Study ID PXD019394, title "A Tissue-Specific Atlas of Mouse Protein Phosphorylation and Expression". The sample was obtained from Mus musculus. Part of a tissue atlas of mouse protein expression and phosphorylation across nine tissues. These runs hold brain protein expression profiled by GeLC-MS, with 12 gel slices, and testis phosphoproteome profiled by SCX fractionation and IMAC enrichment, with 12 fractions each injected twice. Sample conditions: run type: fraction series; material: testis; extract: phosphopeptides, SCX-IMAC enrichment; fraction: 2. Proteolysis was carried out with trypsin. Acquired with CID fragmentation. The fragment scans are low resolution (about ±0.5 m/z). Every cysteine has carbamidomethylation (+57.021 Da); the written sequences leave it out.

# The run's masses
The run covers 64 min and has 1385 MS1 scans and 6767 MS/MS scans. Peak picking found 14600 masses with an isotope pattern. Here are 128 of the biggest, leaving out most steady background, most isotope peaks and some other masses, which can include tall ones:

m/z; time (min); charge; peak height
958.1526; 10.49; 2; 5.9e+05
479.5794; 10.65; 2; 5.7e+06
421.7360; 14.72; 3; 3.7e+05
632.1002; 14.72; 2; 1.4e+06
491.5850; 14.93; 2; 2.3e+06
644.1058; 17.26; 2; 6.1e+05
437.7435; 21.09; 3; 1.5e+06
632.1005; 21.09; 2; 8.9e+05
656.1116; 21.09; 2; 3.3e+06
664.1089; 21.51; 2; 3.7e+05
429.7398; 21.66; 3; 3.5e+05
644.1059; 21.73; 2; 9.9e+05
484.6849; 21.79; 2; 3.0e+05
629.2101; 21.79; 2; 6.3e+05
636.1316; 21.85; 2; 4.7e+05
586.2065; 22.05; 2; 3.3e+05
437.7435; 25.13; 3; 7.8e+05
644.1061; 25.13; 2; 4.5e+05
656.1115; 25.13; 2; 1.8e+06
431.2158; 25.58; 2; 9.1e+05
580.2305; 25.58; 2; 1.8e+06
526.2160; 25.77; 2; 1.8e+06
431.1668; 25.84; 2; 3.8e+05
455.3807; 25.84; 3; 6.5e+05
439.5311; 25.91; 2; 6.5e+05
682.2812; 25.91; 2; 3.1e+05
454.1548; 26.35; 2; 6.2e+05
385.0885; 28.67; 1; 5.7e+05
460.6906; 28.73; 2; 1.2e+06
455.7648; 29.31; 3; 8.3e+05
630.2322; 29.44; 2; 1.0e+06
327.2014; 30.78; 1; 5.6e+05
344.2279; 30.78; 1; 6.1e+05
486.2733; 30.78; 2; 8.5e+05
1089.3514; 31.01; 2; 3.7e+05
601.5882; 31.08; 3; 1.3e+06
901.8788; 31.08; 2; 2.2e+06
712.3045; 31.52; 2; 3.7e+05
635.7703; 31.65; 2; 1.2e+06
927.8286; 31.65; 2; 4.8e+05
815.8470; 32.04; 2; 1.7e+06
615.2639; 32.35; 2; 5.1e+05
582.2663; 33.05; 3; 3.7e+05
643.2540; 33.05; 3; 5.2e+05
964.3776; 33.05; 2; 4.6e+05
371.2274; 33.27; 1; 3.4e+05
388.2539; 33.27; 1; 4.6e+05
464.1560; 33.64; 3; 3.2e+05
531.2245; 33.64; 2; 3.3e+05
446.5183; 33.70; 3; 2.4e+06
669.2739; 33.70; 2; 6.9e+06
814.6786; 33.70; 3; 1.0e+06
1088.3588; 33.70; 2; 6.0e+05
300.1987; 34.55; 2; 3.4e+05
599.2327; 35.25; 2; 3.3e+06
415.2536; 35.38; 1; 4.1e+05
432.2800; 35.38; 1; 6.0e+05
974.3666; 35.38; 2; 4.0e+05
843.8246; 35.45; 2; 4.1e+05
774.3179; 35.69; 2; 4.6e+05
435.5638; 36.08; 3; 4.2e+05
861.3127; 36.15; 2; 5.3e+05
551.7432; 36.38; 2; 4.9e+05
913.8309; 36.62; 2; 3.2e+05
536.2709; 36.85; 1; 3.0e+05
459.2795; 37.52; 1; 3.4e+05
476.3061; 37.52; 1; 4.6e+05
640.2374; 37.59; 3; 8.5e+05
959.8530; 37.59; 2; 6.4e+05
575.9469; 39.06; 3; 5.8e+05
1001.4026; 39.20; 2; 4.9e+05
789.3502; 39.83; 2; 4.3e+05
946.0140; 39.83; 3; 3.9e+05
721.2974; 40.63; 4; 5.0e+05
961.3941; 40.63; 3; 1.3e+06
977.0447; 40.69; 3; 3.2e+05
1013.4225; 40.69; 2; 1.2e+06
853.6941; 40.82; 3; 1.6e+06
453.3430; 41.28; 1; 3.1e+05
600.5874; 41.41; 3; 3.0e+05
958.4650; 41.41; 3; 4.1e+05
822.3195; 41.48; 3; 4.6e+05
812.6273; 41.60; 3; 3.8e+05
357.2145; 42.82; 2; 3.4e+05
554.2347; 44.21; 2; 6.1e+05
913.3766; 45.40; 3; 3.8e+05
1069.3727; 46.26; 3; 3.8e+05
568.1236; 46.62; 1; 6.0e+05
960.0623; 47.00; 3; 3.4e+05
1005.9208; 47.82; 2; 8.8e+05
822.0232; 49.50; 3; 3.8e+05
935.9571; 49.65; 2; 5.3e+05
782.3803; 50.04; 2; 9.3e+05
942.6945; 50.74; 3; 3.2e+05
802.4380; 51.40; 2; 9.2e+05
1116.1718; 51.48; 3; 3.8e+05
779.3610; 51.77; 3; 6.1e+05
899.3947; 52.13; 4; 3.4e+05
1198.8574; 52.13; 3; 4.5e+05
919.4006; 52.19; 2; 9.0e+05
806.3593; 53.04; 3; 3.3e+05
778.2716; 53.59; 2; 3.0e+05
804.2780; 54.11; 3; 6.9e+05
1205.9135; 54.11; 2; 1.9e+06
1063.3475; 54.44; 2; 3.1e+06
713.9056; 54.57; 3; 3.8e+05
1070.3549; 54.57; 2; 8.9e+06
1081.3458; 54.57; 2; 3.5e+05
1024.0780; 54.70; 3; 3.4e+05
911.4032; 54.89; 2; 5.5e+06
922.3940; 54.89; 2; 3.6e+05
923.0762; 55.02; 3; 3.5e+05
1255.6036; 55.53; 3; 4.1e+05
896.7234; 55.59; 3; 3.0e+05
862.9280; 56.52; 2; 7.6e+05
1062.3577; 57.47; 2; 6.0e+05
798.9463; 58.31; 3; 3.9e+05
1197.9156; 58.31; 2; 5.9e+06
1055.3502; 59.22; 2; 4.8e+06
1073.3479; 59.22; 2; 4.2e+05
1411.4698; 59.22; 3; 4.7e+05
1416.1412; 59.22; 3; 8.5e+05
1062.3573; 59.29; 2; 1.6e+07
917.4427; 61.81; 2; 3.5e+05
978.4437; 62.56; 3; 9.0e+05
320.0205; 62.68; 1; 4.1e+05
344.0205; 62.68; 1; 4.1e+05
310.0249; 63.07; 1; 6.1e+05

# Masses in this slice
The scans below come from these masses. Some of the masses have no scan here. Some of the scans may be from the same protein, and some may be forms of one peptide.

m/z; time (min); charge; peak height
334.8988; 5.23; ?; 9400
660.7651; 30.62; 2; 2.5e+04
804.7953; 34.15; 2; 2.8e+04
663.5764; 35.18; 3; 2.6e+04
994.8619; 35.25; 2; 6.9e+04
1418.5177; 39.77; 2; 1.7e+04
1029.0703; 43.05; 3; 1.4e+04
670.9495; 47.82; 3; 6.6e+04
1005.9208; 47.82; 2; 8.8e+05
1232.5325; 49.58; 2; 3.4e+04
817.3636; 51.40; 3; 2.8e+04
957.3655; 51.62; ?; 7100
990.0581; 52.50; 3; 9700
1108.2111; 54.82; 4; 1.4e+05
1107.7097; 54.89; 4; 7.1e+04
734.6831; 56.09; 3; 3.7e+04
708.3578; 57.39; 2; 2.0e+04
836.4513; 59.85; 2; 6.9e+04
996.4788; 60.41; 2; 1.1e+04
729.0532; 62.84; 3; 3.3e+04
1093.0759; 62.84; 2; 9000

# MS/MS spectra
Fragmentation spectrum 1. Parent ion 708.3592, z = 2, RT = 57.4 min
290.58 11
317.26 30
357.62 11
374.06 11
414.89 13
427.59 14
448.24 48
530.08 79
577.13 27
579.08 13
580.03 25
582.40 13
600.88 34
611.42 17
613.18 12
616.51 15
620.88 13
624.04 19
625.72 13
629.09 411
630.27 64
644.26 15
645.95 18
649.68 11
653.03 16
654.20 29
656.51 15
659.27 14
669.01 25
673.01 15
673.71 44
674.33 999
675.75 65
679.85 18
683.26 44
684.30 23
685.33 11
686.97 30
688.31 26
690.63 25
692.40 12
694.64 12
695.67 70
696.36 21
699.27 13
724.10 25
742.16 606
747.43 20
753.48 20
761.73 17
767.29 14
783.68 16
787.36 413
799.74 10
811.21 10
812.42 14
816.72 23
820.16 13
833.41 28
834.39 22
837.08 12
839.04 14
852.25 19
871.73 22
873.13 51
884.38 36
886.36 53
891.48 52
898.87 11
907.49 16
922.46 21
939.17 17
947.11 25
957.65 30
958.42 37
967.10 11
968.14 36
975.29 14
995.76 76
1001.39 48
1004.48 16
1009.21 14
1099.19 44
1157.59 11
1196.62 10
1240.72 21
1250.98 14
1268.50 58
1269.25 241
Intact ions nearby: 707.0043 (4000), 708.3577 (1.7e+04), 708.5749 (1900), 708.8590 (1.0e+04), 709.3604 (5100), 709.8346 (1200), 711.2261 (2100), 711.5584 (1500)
Best match: [Carbamyl]-LEEDVLPEMGIK (high, 90%)
Marked peaks: y3+ 317.26, y4+ 448.24, y5+ 577.13, y6+ 674.33, y7+ 787.36, y8+ 886.36, y9+ 1001.39, b4+ 530.08, b5+ 629.09, b6+ 742.16, b8+ 968.14, b9+ 1099.19, b11+ 1269.25, b6-H2O+ 724.10

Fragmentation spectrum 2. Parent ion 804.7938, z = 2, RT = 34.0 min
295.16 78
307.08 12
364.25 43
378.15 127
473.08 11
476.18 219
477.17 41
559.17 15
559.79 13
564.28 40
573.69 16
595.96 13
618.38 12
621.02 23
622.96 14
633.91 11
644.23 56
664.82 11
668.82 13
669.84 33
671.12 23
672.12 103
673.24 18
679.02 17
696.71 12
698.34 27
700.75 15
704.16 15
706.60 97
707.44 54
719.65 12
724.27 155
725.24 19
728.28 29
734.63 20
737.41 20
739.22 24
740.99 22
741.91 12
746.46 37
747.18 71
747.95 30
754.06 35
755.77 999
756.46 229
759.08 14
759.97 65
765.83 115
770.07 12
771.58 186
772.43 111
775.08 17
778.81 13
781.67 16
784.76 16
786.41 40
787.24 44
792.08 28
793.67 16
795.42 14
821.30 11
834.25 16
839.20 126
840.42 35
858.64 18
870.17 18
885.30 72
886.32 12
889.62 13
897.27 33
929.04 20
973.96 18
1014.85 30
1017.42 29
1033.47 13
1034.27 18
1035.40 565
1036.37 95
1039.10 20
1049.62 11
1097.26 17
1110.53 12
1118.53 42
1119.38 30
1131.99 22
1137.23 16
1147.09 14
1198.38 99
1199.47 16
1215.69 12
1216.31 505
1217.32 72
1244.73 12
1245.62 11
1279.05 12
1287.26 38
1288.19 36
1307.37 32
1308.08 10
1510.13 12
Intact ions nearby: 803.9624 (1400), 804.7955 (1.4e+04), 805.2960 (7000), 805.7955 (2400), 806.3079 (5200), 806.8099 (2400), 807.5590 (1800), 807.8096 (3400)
Best match: GPS[Phospho]AT[Phospho]PVDCSLCGK (very high, 99%)
Marked peaks: y3+ 364.25, y5+ 564.28, y6+ 724.27, y7+ 839.20, y9+ 1035.40, y10+ 1216.31, y11++ 644.23, b6+ 671.12, b8+ 885.30, y10-H3PO4+ 1118.53, y10-H2O+ 1198.38, b4-H3PO4+ 295.16, b5-H3PO4+ 476.18, b7-H3PO4+ 672.12, b8-H3PO4+ 787.24, b12-H3PO4+ 1307.37, precursor-H3PO4++ 755.77, b7-H3PO4+ isotope 673.24, y6+ isotope 725.24, b8+ isotope 886.32, y9+ isotope 1036.37, y10-H3PO4+ isotope 1119.38, y10+ isotope 1217.32

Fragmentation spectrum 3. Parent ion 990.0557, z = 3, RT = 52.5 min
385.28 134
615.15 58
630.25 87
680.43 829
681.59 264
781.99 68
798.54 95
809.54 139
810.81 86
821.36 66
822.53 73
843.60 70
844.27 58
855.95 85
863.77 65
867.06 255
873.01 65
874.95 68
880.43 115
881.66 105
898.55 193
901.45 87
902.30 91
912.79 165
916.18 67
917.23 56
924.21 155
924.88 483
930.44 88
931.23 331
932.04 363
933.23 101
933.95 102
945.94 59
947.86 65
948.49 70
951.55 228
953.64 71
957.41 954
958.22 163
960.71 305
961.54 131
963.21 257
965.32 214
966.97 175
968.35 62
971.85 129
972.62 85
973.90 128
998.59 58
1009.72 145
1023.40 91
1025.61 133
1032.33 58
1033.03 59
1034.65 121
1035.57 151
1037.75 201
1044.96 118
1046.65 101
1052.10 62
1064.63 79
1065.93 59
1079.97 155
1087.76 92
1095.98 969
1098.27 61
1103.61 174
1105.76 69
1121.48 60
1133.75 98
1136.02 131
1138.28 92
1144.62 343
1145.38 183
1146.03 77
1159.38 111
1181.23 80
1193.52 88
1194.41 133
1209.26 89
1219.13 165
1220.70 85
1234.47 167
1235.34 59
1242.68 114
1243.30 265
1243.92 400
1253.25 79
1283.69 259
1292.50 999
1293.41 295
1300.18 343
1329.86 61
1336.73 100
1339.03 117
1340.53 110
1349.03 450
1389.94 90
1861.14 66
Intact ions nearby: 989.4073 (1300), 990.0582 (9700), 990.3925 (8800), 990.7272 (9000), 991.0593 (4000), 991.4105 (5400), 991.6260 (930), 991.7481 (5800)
Best match: NPWS[Phospho]DDESKS[Phospho]ES[Phospho]DLEEAEPVVIPR (low, 40%) or NPWSDDES[Phospho]KS[Phospho]ES[Phospho]DLEEAEPVVIPR (very low, 25%) or NPWS[Phospho]DDES[Phospho]KS[Phospho]ESDLEEAEPVVIPR (very low, 10%) or NPWS[Phospho]DDES[Phospho]KSES[Phospho]DLEEAEPVVIPR (very low, 10%)
The fragments leave the site open.
Marked peaks (top candidate): y3+ 385.28, y6+ 680.43, y7+ 809.54, y8+ 880.43, y9+ 1009.72, y17++ 1023.40, y18++ 1087.76, b7+ 924.21, b16++ 1044.96, b21++ 1292.50, b22++ 1349.03, y16-H3PO4++ 930.44, b15-H3PO4++ 931.23, b21-H3PO4++ 1243.92, b21-H2O++ 1283.69, b22-H3PO4++ 1300.18, b18-H3PO4++ or y19-H3PO4++ 1095.98, b18-H2O++ or y19-H2O++ 1136.02, b19-H3PO4++ or b18++ 1144.62, b19++ or y20-H2O++ 1193.52, precursor-H3PO4+++ 957.41, y6+ isotope 681.59

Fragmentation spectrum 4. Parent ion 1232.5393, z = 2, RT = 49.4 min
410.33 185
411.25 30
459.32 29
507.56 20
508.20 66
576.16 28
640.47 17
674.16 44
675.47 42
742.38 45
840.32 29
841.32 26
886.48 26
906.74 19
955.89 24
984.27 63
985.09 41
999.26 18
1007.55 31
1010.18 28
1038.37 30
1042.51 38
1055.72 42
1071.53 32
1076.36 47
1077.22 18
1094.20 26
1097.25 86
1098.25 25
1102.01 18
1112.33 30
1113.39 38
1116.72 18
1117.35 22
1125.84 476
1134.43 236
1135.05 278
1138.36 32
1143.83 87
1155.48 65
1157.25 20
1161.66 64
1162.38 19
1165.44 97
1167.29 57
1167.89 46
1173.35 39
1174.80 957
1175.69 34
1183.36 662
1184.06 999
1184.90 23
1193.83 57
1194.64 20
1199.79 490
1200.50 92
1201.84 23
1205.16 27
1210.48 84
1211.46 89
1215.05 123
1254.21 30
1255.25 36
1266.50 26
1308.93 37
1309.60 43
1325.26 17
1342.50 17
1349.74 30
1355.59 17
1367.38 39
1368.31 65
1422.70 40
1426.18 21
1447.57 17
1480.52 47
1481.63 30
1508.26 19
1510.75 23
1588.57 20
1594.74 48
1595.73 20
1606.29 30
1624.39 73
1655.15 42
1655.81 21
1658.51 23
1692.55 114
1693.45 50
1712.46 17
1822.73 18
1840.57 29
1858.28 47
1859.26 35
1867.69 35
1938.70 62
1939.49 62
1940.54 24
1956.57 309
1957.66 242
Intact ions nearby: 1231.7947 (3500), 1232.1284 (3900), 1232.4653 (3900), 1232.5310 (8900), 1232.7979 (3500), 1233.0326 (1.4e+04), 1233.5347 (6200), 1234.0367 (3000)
Best match: GRLT[Phospho]PS[Phospho]PDIIVLSDNEASS[Phospho]PR (moderate, 75%) or GRLT[Phospho]PS[Phospho]PDIIVLSDNEAS[Phospho]SPR (very low, 15%)
The fragments leave the site open.
Marked peaks (top candidate): y7+ 840.32, y12+ 1367.38, y13+ 1480.52, y15+ 1692.55, y17+ 1956.57, y19++ 1125.84, b8+ 984.27, b9+ 1097.25, b10+ 1210.48, b11+ 1309.60, b12+ 1422.70, b16+ 1867.69, y7-H3PO4+ 742.38, y10-NH3+ 1138.36, y15-H3PO4+ 1594.74, b4-H3PO4+ 410.33, b6-H3PO4+ 674.16, b9-H3PO4+ 999.26, b10-H3PO4+ 1112.33, b11-H3PO4+ 1211.46, b17-H3PO4+ 1840.57, precursor-H3PO4++ 1183.36, b4-H3PO4+ isotope 411.25, b8+ isotope 985.09, b9+ isotope 1098.25, y15-H3PO4+ isotope 1595.73, y15+ isotope 1693.45, y17+ isotope 1957.66

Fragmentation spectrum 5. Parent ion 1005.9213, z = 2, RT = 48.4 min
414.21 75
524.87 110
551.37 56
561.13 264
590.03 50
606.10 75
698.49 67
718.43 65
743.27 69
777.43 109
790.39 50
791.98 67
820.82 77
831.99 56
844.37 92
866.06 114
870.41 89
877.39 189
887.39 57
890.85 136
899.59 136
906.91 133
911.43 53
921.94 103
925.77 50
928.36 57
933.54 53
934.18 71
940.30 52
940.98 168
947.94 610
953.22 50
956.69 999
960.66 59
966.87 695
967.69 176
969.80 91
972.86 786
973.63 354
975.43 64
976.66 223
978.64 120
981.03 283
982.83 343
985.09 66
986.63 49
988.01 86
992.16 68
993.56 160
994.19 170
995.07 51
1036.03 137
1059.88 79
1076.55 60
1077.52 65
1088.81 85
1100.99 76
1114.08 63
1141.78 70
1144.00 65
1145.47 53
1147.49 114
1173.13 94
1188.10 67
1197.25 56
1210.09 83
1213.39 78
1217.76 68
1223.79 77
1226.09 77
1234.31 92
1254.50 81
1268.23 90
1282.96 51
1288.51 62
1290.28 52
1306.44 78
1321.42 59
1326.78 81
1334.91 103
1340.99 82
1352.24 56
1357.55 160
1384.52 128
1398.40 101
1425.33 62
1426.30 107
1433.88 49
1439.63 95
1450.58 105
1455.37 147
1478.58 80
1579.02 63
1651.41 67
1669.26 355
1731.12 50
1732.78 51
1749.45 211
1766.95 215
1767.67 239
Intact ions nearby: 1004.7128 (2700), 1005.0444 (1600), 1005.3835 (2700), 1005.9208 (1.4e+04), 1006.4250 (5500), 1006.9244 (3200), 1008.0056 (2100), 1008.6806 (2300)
Best match: IVETINS[Phospho]DS[Phospho]DSEFGIPK (high, 85%) or another sequence or form (very low, 15%)
Marked peaks: y4+ 414.21, y5+ 561.13, y7+ 777.43, y12+ 1455.37, y14+ 1669.26, b10+ 1234.31, b11+ 1321.42, b12+ 1450.58, b15+ 1767.67, y12-H3PO4+ 1357.55, y14-H2O+ 1651.41, y15-H2O++ 890.85, b8-H2O+ 934.18, b12-H3PO4+ 1352.24, b15-H2O+ 1749.45, precursor-H3PO4++ 956.69

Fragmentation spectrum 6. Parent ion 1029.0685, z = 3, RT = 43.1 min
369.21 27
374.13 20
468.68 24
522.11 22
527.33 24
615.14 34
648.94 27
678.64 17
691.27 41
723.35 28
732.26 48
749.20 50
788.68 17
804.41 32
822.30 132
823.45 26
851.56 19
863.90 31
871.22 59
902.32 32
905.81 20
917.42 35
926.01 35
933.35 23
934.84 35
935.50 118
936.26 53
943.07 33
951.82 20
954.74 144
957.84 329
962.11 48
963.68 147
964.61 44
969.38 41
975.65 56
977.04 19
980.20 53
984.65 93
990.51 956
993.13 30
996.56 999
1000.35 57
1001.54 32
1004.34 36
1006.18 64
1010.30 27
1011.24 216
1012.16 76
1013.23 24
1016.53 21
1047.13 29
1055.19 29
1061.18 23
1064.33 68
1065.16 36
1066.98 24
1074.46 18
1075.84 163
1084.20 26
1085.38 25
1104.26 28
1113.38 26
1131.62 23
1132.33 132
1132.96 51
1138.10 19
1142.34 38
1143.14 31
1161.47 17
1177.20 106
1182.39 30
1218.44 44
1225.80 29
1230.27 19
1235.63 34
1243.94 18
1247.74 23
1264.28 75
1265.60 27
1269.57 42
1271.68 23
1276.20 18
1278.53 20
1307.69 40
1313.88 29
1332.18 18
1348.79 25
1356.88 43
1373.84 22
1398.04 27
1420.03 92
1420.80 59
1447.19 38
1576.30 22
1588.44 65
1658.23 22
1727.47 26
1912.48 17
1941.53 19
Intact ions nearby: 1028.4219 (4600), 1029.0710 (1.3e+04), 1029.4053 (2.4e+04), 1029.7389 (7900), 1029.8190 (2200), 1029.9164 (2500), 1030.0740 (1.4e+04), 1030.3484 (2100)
Best match: TPAEQPVVIEIS[Phospho]DES[Phospho]TSS[Phospho]DQDDQQAR (low, 40%) or TPAEQPVVIEIS[Phospho]DEST[Phospho]SS[Phospho]DQDDQQAR (very low, 30%) or TPAEQPVVIEIS[Phospho]DES[Phospho]TS[Phospho]SDQDDQQAR (very low, 10%) or TPAEQPVVIEIS[Phospho]DEST[Phospho]S[Phospho]SDQDDQQAR (very low, 10%) or another sequence or form (very low, 10%)
The fragments leave the site open.
Marked peaks (top candidate): y3+ 374.13, y6+ 732.26, y9+ 1142.34, y14++ 871.22, y15++ 954.74, y16++ 1011.24, y17++ 1075.84, y18++ 1132.33, b7+ 723.35, b8+ 822.30, b9+ 935.50, b14+ 1588.44, b19++ 1113.38, b20++ 1177.20, b24++ 1420.03, y15-H3PO4++ 905.81, b9-H2O+ 917.42, b17-H2O++ or b17-NH3++ 963.68, precursor-H3PO4+++ 996.56, b8+ isotope 823.45, y9+ isotope 1143.14

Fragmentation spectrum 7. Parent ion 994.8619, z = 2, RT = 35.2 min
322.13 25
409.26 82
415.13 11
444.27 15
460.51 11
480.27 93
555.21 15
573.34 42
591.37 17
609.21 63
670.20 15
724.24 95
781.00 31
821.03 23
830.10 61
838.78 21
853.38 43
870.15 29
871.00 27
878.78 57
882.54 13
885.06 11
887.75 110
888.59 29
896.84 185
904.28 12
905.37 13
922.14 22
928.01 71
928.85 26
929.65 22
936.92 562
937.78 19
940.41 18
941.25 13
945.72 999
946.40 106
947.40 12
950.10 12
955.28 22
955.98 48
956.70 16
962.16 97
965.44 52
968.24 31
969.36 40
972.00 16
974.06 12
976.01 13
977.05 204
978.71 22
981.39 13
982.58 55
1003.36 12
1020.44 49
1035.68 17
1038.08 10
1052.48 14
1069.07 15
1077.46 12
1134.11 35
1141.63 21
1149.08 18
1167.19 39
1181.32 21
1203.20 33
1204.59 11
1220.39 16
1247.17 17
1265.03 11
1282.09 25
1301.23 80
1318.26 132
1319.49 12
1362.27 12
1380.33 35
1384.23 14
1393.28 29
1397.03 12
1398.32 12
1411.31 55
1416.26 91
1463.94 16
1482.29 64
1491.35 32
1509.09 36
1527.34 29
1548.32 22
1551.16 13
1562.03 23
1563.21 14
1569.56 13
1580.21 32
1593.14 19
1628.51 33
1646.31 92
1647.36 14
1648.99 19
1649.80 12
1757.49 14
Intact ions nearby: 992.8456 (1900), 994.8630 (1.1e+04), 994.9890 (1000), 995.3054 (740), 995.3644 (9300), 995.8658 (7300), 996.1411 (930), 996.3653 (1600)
Best match: TLQTEDS[Phospho]NS[Phospho]EDEASFR (very high, 99%)
Marked peaks: y2+ 322.13, y3+ 409.26, y4+ 480.27, y5+ 609.21, y6+ 724.24, y7+ 853.38, y8+ 1020.44, y10+ 1301.23, y11+ 1416.26, y13+ 1646.31, y14++ 887.75, b5+ 573.34, b8+ 969.36, b11+ 1380.33, y8-H3PO4+ 922.14, y10-H3PO4+ 1203.20, y11-H3PO4+ 1318.26, y12-H2O+ 1527.34, y13-H3PO4+ 1548.32, y13-H2O+ 1628.51, y14-H3PO4++ 838.78, b10-H3PO4+ 1167.19, b12-H3PO4+ 1411.31, b12-H2O+ 1491.35, b13-H3PO4+ 1482.29, b14-H3PO4+ 1569.56, precursor-H3PO4++ 945.72, y13+ isotope 1647.36

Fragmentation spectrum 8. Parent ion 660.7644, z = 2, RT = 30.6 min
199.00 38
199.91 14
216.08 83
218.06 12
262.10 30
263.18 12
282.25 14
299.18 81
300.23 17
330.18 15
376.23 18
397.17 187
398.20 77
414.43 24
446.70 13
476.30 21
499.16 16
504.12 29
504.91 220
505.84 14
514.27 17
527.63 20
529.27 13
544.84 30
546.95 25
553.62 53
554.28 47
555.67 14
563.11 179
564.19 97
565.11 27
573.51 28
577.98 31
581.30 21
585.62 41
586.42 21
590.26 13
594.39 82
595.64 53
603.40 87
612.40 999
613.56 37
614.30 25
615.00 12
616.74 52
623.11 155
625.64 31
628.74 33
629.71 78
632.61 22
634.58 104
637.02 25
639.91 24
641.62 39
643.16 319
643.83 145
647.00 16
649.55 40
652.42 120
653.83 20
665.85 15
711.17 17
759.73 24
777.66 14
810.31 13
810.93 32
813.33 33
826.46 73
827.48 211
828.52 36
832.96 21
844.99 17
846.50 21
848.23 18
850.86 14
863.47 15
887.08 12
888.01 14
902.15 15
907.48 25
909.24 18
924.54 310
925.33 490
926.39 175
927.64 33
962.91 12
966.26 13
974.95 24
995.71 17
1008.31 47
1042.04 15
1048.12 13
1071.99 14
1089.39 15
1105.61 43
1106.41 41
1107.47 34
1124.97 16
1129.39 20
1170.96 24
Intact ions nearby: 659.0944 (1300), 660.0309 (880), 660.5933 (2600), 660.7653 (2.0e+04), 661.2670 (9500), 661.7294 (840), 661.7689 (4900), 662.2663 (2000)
Best match: SQT[Phospho]PS[Phospho]PSTLSR (low, 50%) or SQT[Phospho]PSPS[Phospho]TLSR (very low, 35%) or SQT[Phospho]PSPST[Phospho]LSR (very low, 5%)
The fragments leave the site open.
Marked peaks (top candidate): y2+ 262.10, y7+ 827.48, y8+ 924.54, y9+ 1105.61, b2+ 216.08, b3+ 397.17, y8-H3PO4+ 826.46, y8-NH3+ 907.48, b2-NH3+ 199.00, b3-H3PO4+ 299.18, b5-H2O+ 643.16, b5-H3PO4+ or y5+ 563.11, y7+ isotope 828.52

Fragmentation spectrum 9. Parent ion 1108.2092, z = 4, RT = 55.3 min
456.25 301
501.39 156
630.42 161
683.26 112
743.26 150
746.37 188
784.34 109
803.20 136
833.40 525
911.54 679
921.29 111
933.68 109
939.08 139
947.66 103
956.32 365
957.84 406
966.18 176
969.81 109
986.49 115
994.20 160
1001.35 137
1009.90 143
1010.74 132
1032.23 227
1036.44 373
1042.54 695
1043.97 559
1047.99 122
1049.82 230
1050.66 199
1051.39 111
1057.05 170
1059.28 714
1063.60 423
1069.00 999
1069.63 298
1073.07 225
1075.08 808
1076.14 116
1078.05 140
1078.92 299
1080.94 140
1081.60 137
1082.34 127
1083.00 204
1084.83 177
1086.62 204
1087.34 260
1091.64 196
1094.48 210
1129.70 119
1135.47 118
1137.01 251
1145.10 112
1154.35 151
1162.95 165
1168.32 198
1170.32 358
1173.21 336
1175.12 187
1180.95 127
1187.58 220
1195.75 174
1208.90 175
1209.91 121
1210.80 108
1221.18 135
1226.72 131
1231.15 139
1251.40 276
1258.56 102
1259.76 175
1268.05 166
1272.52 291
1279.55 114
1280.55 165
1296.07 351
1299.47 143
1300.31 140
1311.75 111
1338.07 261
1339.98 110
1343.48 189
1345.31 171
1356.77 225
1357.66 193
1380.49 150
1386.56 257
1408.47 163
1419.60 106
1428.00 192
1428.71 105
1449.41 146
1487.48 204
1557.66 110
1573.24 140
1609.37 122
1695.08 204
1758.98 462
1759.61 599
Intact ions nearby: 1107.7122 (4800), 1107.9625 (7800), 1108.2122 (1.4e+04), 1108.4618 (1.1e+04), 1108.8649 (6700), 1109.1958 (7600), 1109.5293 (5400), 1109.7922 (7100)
Best match: TSES[Phospho]S[Phospho]EEFLEEEPEQGVIDFEDESGDKDAQPALETQPR at M+2 (very low, 20%) or TS[Phospho]ES[Phospho]SEEFLEEEPEQGVIDFEDESGDKDAQPALETQPR at M+2 (very low, 15%) or TS[Phospho]ESS[Phospho]EEFLEEEPEQGVIDFEDESGDKDAQPALETQPR at M+2 (very low, 15%) or T[Phospho]SES[Phospho]SEEFLEEEPEQGVIDFEDESGDKDAQPALETQPR at M+2 (very low, 10%) or another sequence or form (low, 40%)
The fragments leave the site open.
Marked peaks (top candidate): y4+ 501.39, y5+ 630.42, y6+ 743.26, y8+ 911.54, y8++ 456.25, y21++ 1180.95, y26+++ 957.84, y28+++ 1043.97, b9+ 1170.32, b10+ 1299.47, b12+ 1557.66, b15++ 956.32, b23++ 1408.47, b29++ 1695.08, b6-H3PO4+ 683.26, b20-H3PO4++ 1173.21, b31-H3PO4++ or b30++ 1758.98, b10+ isotope 1300.31

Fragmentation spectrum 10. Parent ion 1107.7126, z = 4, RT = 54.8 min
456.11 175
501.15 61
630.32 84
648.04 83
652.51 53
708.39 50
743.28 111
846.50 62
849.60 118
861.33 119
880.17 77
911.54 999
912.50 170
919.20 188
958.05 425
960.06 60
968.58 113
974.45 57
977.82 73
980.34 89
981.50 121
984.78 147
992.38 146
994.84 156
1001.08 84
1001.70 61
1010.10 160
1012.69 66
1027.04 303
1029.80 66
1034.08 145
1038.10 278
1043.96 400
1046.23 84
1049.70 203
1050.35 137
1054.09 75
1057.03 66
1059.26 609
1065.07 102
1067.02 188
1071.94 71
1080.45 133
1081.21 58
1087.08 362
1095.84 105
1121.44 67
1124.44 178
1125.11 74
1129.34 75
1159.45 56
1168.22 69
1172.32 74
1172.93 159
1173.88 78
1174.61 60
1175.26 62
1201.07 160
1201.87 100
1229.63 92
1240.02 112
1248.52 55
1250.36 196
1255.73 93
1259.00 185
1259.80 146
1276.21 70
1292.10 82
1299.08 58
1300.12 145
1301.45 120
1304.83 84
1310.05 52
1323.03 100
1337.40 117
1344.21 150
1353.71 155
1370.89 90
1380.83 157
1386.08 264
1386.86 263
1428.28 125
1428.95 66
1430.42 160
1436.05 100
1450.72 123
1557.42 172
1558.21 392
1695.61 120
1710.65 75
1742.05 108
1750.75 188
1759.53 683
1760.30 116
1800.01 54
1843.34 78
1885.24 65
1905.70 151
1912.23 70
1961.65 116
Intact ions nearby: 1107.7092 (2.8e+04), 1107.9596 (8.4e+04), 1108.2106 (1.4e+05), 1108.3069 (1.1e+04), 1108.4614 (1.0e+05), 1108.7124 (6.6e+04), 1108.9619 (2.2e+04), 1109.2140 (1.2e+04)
Best match: TSES[Phospho]S[Phospho]EEFLEEEPEQGVIDFEDESGDKDAQPALETQPR (very low, 25%) or TS[Phospho]ESS[Phospho]EEFLEEEPEQGVIDFEDESGDKDAQPALETQPR (very low, 20%) or TS[Phospho]ES[Phospho]SEEFLEEEPEQGVIDFEDESGDKDAQPALETQPR (very low, 20%) or T[Phospho]SESS[Phospho]EEFLEEEPEQGVIDFEDESGDKDAQPALETQPR (very low, 10%) or another sequence or form (very low, 25%)
The fragments leave the site open.
Marked peaks (top candidate): y4+ 501.15, y5+ 630.32, y6+ 743.28, y8+ 911.54, y12+ 1353.71, y16+ 1742.05, y19++ 1067.02, y20++ 1124.44, y23++ 1259.00, y24++ 1323.03, y26++ 1436.05, y26+++ 958.05, y27+++ 1001.08, y28+++ 1043.96, y29+++ 1087.08, b11+ 1428.28, b12+ 1557.42, b22++ 1344.21, b29++ 1695.61, b32++ 1843.34, y13-H2O+ 1450.72, b20-H3PO4++ 1172.93, b30-H3PO4++ 1710.65, b30++ or y31++ 1759.53, y8+ isotope 912.50

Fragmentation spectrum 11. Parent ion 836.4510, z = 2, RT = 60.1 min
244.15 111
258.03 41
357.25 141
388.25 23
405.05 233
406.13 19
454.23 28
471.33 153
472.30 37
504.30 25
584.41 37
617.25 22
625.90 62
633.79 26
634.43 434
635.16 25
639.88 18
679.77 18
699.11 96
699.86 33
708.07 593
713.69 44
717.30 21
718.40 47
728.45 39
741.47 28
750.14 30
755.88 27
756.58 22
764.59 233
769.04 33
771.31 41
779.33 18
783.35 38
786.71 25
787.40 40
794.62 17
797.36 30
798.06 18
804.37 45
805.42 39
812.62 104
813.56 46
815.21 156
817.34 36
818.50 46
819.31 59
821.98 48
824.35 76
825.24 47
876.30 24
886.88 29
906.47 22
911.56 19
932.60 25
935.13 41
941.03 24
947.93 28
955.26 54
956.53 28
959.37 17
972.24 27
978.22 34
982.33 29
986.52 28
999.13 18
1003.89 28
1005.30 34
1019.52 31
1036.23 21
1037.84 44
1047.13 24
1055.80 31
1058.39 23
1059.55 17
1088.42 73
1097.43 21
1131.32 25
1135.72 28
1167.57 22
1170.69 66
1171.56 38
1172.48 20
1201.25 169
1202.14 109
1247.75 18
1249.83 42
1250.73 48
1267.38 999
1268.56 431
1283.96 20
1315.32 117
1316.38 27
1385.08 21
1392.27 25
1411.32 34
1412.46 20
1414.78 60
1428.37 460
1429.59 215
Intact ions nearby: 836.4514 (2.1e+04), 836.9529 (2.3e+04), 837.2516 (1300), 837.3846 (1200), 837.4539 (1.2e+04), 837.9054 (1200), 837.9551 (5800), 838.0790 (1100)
Best match: [Carbamyl]-TLFPSQIEELNLPK (high, 85%) or another sequence or form (very low, 15%)
Marked peaks: y2+ 244.15, y3+ 357.25, y4+ 471.33, y5+ 584.41, y11+ 1267.38, y11++ 634.43, y12+ 1414.78, y12++ 708.07, y13++ 764.59, b2+ 258.03, b3+ 405.05, b6+ 717.30, b8+ 959.37, b9+ 1088.42, b10+ 1201.25, b11+ 1315.32, b12+ 1428.37, y4-NH3+ 454.23, y7-H2O+ 824.35, b6-H2O+ 699.11, b3+ isotope 406.13, y4+ isotope 472.30, b10+ isotope 1202.14, y11+ isotope 1268.56, b11+ isotope 1316.38

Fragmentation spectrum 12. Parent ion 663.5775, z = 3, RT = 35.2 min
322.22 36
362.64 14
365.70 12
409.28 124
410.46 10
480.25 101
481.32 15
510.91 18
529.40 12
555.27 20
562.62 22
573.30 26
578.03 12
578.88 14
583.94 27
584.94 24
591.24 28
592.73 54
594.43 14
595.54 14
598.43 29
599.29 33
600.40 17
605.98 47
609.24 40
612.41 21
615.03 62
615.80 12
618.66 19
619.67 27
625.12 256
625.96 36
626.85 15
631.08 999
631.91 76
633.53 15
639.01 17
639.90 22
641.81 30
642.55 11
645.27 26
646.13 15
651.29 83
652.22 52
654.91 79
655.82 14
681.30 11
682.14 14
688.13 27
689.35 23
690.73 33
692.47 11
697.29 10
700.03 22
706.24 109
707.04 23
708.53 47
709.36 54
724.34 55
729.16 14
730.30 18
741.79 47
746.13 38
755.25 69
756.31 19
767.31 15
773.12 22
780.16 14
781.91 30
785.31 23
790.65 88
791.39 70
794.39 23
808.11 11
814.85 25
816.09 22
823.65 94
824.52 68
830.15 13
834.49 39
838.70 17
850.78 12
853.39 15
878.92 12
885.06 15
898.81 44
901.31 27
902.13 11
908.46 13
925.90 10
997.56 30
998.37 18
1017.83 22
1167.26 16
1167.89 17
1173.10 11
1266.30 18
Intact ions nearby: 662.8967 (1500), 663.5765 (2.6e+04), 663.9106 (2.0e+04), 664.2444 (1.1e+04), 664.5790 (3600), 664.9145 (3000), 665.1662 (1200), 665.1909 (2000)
The same neutral mass as scan 7, at another charge and at about the same time. Shared peaks include that scan's b5+, y2+, y3+, y4+ and y5+.
Best match: TLQTEDS[Phospho]NS[Phospho]EDEASFR (very high, 98%)
Marked peaks: y2+ 322.22, y3+ 409.28, y4+ 480.25, y5+ 609.24, y10++ 651.29, y13++ 823.65, b5+ 573.30, b11++ 690.73, b12++ 755.25, b13++ 790.65, b5-H2O+ 555.27, b11-H3PO4++ 641.81, b13-H3PO4++ 741.79, b14-H3PO4++ 785.31, b12-H3PO4++ or y6-H2O+ 706.24, precursor-H3PO4+++ 631.08, y3+ isotope 410.46, y4+ isotope 481.32

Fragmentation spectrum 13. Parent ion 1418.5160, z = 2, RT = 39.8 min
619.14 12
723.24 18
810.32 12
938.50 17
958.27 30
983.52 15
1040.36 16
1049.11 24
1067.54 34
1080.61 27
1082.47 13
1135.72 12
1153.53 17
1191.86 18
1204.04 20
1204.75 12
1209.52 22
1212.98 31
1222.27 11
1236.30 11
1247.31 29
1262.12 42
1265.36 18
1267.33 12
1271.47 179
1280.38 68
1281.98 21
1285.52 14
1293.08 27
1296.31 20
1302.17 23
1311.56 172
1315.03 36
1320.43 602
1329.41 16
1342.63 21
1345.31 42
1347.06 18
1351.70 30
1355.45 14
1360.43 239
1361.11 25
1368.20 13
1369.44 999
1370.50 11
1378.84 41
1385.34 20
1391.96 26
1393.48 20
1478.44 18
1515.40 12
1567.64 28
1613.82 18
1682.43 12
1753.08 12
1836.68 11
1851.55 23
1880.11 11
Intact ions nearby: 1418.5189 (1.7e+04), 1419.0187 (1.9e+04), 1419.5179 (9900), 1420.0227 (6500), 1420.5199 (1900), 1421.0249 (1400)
Best match: SQSEEQS[Phospho]EAS[Phospho]S[Phospho]EHLEQFTQSAEK (very low, 35%) or SQS[Phospho]EEQSEAS[Phospho]S[Phospho]EHLEQFTQSAEK (very low, 20%) or S[Phospho]QSEEQSEAS[Phospho]S[Phospho]EHLEQFTQSAEK (very low, 10%) or another sequence or form (very low, 35%)
The fragments leave the site open.
Marked peaks (top candidate): y9+ 1067.54, y15+ 1851.55, y21-H3PO4++ 1262.12, y21-H2O++ 1302.17, b9-H3PO4+ 958.27, precursor-H3PO4++ 1369.44

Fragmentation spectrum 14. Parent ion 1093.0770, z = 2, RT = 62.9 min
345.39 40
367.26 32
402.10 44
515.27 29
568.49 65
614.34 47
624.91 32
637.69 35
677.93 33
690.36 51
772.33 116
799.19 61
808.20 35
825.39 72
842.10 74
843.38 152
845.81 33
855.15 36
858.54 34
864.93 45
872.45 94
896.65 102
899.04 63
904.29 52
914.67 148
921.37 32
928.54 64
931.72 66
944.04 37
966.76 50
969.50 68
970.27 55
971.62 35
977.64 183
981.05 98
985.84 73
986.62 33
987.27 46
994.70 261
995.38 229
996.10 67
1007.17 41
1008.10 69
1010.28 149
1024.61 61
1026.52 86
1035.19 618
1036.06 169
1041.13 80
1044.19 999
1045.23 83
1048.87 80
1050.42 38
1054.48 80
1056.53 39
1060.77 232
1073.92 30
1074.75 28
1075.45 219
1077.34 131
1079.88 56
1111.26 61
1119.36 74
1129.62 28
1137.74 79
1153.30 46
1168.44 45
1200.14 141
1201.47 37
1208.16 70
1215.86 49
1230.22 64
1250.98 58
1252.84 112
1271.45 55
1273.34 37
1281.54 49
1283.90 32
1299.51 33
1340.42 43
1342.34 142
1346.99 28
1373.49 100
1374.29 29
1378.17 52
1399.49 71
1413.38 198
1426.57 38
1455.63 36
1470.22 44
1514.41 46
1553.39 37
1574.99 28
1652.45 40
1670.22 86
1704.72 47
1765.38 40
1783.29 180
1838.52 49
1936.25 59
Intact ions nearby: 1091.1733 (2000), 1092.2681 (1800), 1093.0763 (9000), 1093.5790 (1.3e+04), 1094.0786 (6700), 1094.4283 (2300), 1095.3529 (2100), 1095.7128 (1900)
Best match: [Carbamyl]-AVLDVAETGTEAAAATGVIGGIR (high, 90%)
Marked peaks: y4+ 402.10, y5+ 515.27, y6+ 614.34, y8+ 772.33, y9+ 843.38, y12+ 1056.53, y19++ 872.45, b8+ 842.10, b13+ 1271.45, b14+ 1342.34, b15+ 1413.38, b16+ 1514.41, y9-H2O+ 825.39, y13-NH3+ 1168.44, y16-H2O+ 1426.57, b11-H2O+ 1111.26

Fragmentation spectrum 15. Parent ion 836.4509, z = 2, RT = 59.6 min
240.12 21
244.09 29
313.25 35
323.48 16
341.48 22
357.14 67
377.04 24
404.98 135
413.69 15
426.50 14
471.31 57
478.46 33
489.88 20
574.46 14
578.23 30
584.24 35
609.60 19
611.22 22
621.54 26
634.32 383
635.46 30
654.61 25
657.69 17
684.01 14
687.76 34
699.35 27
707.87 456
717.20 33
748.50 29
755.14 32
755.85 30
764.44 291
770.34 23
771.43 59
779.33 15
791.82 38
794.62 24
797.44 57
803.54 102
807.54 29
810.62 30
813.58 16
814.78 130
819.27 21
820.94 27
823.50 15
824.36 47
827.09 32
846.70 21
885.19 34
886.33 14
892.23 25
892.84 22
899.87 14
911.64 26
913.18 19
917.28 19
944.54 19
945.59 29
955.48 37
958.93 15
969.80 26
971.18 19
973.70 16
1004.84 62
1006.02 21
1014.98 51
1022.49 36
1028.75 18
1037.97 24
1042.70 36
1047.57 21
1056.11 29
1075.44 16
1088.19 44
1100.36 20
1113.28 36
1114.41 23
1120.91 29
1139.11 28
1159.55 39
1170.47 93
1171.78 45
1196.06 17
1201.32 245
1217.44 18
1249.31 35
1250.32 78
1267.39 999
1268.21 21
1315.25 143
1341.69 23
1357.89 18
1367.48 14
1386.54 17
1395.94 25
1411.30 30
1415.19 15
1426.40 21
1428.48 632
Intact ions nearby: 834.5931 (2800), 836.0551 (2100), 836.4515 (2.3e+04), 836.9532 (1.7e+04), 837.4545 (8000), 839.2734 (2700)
The same precursor as scan 11. Recurring here: scan 11's b12+, y2+, y3+, y5+, y11+, y11++, y12++ and y13++.
Best match: [Carbamyl]-TLFPSQIEELNLPK (high, 90%)
Marked peaks: y2+ 244.09, y3+ 357.14, y5+ 584.24, y10+ 1170.47, y11+ 1267.39, y11++ 634.32, y12++ 707.87, y13++ 764.44, b3+ 404.98, b6+ 717.20, b9+ 1088.19, b10+ 1201.32, b11+ 1315.25, b12+ 1428.48, y7-H2O+ 824.36, a3+ 377.04, y11+ isotope 1268.21

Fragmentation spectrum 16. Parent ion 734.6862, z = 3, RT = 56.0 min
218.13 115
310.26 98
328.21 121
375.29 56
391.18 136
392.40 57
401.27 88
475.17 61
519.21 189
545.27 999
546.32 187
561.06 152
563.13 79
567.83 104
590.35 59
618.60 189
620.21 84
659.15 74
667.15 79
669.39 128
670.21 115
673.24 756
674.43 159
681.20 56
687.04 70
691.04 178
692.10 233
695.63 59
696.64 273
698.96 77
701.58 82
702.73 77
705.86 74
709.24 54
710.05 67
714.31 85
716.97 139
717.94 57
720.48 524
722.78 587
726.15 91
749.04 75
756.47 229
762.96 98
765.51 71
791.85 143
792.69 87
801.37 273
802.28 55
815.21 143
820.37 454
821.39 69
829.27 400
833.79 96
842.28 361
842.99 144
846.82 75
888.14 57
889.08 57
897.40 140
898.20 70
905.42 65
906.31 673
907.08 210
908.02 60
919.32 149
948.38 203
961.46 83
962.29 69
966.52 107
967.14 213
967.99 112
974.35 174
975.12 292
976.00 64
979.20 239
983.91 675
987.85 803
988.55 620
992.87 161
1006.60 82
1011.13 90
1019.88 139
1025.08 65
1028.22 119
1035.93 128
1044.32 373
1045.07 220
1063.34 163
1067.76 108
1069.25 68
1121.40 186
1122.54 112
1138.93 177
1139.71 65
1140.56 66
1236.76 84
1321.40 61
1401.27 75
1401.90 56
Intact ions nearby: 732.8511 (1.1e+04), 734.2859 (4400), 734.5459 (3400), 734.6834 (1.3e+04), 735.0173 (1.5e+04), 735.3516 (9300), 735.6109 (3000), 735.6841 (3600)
Best match: [Carbamyl]-ALYQTEAFTADFQQPTEAK (moderate, 80%) or another sequence or form (very low, 20%)
Marked peaks: y2+ 218.13, y5+ 545.27, y6+ 673.24, y7+ 801.37, y7++ 401.27, y8+ 948.38, y9+ 1063.34, y10++ 567.83, y14++ 791.85, y15++ 842.28, y16++ 906.31, y17++ 987.85, y18++ 1044.32, b3+ 391.18, b4+ 519.21, b5+ 620.21, b7+ 820.37, b12++ 701.58, b13++ 765.51, b14++ 829.27, b17++ 992.87, y16-H2O++ 897.40, b13-H2O++ 756.47, b17-H2O++ 983.91, y11++ or b11-H2O++ 618.60, y5+ isotope 546.32, y6+ isotope 674.43, b7+ isotope 821.39

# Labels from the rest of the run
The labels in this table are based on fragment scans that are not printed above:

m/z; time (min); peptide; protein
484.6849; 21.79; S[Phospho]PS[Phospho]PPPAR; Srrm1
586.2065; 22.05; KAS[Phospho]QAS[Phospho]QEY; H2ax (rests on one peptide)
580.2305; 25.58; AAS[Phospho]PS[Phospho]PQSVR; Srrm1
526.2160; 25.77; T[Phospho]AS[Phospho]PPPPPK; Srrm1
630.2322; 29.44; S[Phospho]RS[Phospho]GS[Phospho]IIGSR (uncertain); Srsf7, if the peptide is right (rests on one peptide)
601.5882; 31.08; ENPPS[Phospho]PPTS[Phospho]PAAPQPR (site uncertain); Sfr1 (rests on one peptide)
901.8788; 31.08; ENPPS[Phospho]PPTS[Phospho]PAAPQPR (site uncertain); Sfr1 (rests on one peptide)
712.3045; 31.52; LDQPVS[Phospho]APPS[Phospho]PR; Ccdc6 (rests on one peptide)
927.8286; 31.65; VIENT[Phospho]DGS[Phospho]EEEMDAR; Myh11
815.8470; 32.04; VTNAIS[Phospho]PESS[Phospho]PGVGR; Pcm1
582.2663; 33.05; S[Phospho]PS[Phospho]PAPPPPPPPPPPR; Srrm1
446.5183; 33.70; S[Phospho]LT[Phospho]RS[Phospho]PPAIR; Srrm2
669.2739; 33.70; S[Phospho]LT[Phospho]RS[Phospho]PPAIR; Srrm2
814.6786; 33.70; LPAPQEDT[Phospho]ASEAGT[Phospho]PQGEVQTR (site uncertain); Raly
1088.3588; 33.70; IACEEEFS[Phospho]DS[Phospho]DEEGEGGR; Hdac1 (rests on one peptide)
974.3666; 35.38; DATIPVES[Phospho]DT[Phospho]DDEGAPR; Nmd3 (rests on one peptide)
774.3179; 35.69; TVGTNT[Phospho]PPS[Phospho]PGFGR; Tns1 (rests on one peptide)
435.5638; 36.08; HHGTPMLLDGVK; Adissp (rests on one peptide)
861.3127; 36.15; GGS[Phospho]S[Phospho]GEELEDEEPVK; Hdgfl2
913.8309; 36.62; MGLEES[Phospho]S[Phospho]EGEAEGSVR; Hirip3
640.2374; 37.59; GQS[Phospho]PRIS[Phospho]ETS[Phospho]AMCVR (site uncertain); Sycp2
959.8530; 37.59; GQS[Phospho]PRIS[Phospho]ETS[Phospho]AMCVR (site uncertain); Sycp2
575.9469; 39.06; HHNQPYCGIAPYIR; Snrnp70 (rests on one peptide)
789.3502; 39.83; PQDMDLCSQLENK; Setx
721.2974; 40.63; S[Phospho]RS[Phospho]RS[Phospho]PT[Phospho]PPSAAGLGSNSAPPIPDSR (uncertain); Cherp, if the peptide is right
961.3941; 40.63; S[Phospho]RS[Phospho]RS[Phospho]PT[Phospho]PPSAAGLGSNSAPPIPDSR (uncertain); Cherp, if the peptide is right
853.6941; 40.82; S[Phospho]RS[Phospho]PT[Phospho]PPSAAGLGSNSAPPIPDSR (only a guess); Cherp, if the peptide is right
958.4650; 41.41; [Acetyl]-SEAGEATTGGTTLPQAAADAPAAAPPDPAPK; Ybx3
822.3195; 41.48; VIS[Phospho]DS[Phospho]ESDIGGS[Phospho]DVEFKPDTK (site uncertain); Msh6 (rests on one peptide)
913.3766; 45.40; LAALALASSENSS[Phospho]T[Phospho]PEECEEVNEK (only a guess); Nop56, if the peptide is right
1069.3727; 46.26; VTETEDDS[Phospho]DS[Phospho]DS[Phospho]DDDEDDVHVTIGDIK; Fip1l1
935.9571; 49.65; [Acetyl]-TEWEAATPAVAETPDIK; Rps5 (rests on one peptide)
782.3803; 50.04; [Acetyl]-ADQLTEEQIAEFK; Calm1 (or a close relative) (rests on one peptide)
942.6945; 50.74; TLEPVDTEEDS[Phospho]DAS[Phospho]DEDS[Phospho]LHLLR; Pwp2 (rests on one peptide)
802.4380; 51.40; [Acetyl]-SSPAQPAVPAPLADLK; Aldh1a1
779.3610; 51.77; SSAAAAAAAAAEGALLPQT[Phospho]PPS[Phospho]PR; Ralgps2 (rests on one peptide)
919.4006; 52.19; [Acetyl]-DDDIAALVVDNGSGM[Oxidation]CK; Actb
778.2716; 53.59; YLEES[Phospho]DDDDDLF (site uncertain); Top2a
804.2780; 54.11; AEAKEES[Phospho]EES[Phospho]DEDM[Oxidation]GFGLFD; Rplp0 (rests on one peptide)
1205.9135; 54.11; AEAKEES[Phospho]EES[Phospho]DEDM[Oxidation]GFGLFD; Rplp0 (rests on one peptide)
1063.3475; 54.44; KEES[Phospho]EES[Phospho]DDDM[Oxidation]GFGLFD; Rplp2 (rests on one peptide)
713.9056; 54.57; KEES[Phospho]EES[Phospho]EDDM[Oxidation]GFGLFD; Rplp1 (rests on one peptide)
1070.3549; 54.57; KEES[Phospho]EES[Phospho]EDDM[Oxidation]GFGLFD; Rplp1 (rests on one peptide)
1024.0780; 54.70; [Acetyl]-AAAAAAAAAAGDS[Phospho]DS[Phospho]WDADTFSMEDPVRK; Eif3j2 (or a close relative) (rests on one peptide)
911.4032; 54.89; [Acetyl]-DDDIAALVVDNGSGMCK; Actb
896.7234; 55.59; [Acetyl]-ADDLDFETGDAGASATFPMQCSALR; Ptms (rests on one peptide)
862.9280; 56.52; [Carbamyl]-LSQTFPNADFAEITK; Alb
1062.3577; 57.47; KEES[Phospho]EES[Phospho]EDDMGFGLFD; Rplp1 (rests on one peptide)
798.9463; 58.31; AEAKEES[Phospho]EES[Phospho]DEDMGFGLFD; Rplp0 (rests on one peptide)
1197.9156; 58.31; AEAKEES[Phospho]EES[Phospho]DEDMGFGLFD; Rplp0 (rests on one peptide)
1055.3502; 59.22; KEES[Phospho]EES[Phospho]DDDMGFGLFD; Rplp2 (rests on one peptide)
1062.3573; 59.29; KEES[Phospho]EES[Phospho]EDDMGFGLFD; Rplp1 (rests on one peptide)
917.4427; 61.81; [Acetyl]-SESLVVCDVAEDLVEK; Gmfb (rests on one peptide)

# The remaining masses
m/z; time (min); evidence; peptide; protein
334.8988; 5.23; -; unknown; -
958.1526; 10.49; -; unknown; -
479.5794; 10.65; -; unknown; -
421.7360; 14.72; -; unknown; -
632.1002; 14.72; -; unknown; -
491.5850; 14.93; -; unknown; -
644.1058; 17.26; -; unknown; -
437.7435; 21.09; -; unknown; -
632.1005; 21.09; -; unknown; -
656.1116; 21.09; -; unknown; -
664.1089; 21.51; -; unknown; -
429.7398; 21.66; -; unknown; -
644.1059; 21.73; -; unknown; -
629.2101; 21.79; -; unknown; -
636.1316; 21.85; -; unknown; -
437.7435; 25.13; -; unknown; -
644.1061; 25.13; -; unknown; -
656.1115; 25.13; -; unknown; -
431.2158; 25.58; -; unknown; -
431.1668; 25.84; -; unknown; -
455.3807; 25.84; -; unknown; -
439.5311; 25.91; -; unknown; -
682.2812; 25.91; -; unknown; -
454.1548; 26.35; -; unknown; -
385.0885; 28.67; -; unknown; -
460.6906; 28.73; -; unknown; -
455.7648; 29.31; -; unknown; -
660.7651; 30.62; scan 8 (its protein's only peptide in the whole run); SQT[Phospho]PS[Phospho]PSTLSR (site uncertain); Ralgapa1 (rests on one peptide)
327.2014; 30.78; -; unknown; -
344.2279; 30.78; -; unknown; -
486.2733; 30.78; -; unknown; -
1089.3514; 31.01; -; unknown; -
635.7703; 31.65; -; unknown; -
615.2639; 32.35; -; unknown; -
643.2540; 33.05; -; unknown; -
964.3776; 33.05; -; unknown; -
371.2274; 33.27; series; likely an ethoxylated polymer, in a series 44.026 Da apart in neutral mass; -
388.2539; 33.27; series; likely an ethoxylated polymer, in a series 44.026 Da apart in neutral mass; -
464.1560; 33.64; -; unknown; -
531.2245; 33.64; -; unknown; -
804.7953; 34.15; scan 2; GPS[Phospho]AT[Phospho]PVDCSLCGK; Spdya
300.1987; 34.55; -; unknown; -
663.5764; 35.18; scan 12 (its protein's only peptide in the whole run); TLQTEDS[Phospho]NS[Phospho]EDEASFR; Mllt1 (rests on one peptide)
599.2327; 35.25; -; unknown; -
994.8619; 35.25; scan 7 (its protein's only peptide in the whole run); TLQTEDS[Phospho]NS[Phospho]EDEASFR; Mllt1 (rests on one peptide)
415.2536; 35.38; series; likely an ethoxylated polymer, in a series 44.026 Da apart in neutral mass; -
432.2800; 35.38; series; likely an ethoxylated polymer, in a series 44.026 Da apart in neutral mass; -
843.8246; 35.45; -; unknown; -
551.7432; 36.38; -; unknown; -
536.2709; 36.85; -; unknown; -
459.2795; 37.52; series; likely an ethoxylated polymer, in a series 44.026 Da apart in neutral mass; -
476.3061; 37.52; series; likely an ethoxylated polymer, in a series 44.026 Da apart in neutral mass; -
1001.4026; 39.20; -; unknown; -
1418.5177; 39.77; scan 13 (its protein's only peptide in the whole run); SQSEEQS[Phospho]EAS[Phospho]S[Phospho]EHLEQFTQSAEK (only a guess); Fam169a, if the peptide is right (rests on one peptide)
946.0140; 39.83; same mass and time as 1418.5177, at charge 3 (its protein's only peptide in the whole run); SQSEEQS[Phospho]EAS[Phospho]S[Phospho]EHLEQFTQSAEK (only a guess); Fam169a, if the peptide is right (rests on one peptide)
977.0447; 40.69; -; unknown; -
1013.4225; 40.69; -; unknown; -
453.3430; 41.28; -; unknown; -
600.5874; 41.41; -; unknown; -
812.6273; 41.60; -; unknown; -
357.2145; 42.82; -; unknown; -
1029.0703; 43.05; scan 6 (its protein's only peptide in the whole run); TPAEQPVVIEIS[Phospho]DES[Phospho]TSS[Phospho]DQDDQQAR (site uncertain); Predicted gene 1140 (A2BH01) (rests on one peptide)
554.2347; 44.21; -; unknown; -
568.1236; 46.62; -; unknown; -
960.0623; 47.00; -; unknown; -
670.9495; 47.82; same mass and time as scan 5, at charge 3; IVETINS[Phospho]DS[Phospho]DSEFGIPK; Top2b
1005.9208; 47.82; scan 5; IVETINS[Phospho]DS[Phospho]DSEFGIPK; Top2b
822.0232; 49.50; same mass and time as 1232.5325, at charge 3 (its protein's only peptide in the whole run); GRLT[Phospho]PS[Phospho]PDIIVLSDNEASS[Phospho]PR (site uncertain); Gatad2b (rests on one peptide)
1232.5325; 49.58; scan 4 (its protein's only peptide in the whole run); GRLT[Phospho]PS[Phospho]PDIIVLSDNEASS[Phospho]PR (site uncertain); Gatad2b (rests on one peptide)
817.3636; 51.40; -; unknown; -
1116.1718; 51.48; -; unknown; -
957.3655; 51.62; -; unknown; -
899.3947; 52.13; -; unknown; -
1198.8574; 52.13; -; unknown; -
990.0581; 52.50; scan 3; NPWS[Phospho]DDESKS[Phospho]ES[Phospho]DLEEAEPVVIPR (site uncertain); Top2b
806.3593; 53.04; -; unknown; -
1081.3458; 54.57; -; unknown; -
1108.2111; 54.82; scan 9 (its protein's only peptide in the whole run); TSES[Phospho]S[Phospho]EEFLEEEPEQGVIDFEDESGDKDAQPALETQPR at M+2 (only a guess); Fam169a, if the peptide is right (rests on one peptide)
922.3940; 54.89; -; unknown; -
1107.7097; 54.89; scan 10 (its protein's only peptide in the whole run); TSES[Phospho]S[Phospho]EEFLEEEPEQGVIDFEDESGDKDAQPALETQPR (only a guess); Fam169a, if the peptide is right (rests on one peptide)
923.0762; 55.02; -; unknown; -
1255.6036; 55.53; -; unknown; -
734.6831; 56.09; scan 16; [Carbamyl]-ALYQTEAFTADFQQPTEAK (uncertain); Serpina3k, if the peptide is right
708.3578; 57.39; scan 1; [Carbamyl]-LEEDVLPEMGIK; Serpina3k
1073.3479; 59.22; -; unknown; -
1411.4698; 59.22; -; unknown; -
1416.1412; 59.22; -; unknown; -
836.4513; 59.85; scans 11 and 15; [Carbamyl]-TLFPSQIEELNLPK; Serpina3k
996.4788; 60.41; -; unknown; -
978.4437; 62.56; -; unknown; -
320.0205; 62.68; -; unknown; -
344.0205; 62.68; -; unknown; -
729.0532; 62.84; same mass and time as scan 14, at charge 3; [Carbamyl]-AVLDVAETGTEAAAATGVIGGIR; Serpina3k
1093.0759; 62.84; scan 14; [Carbamyl]-AVLDVAETGTEAAAATGVIGGIR; Serpina3k
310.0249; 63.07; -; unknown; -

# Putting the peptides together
- Scans 1, 11, 14 and 15: 3 peptides of Serine protease inhibitor A3K (Serpina3k, P07759). These scans cover residues 301-314, 323-334 and 361-383 of its 418 residues. Scan 16 may belong here too.
- Scans 3 and 5: 2 peptides of DNA topoisomerase 2-beta (Top2b, Q64511). These scans cover residues 1321-1344 and 1503-1519 of its 1612 residues.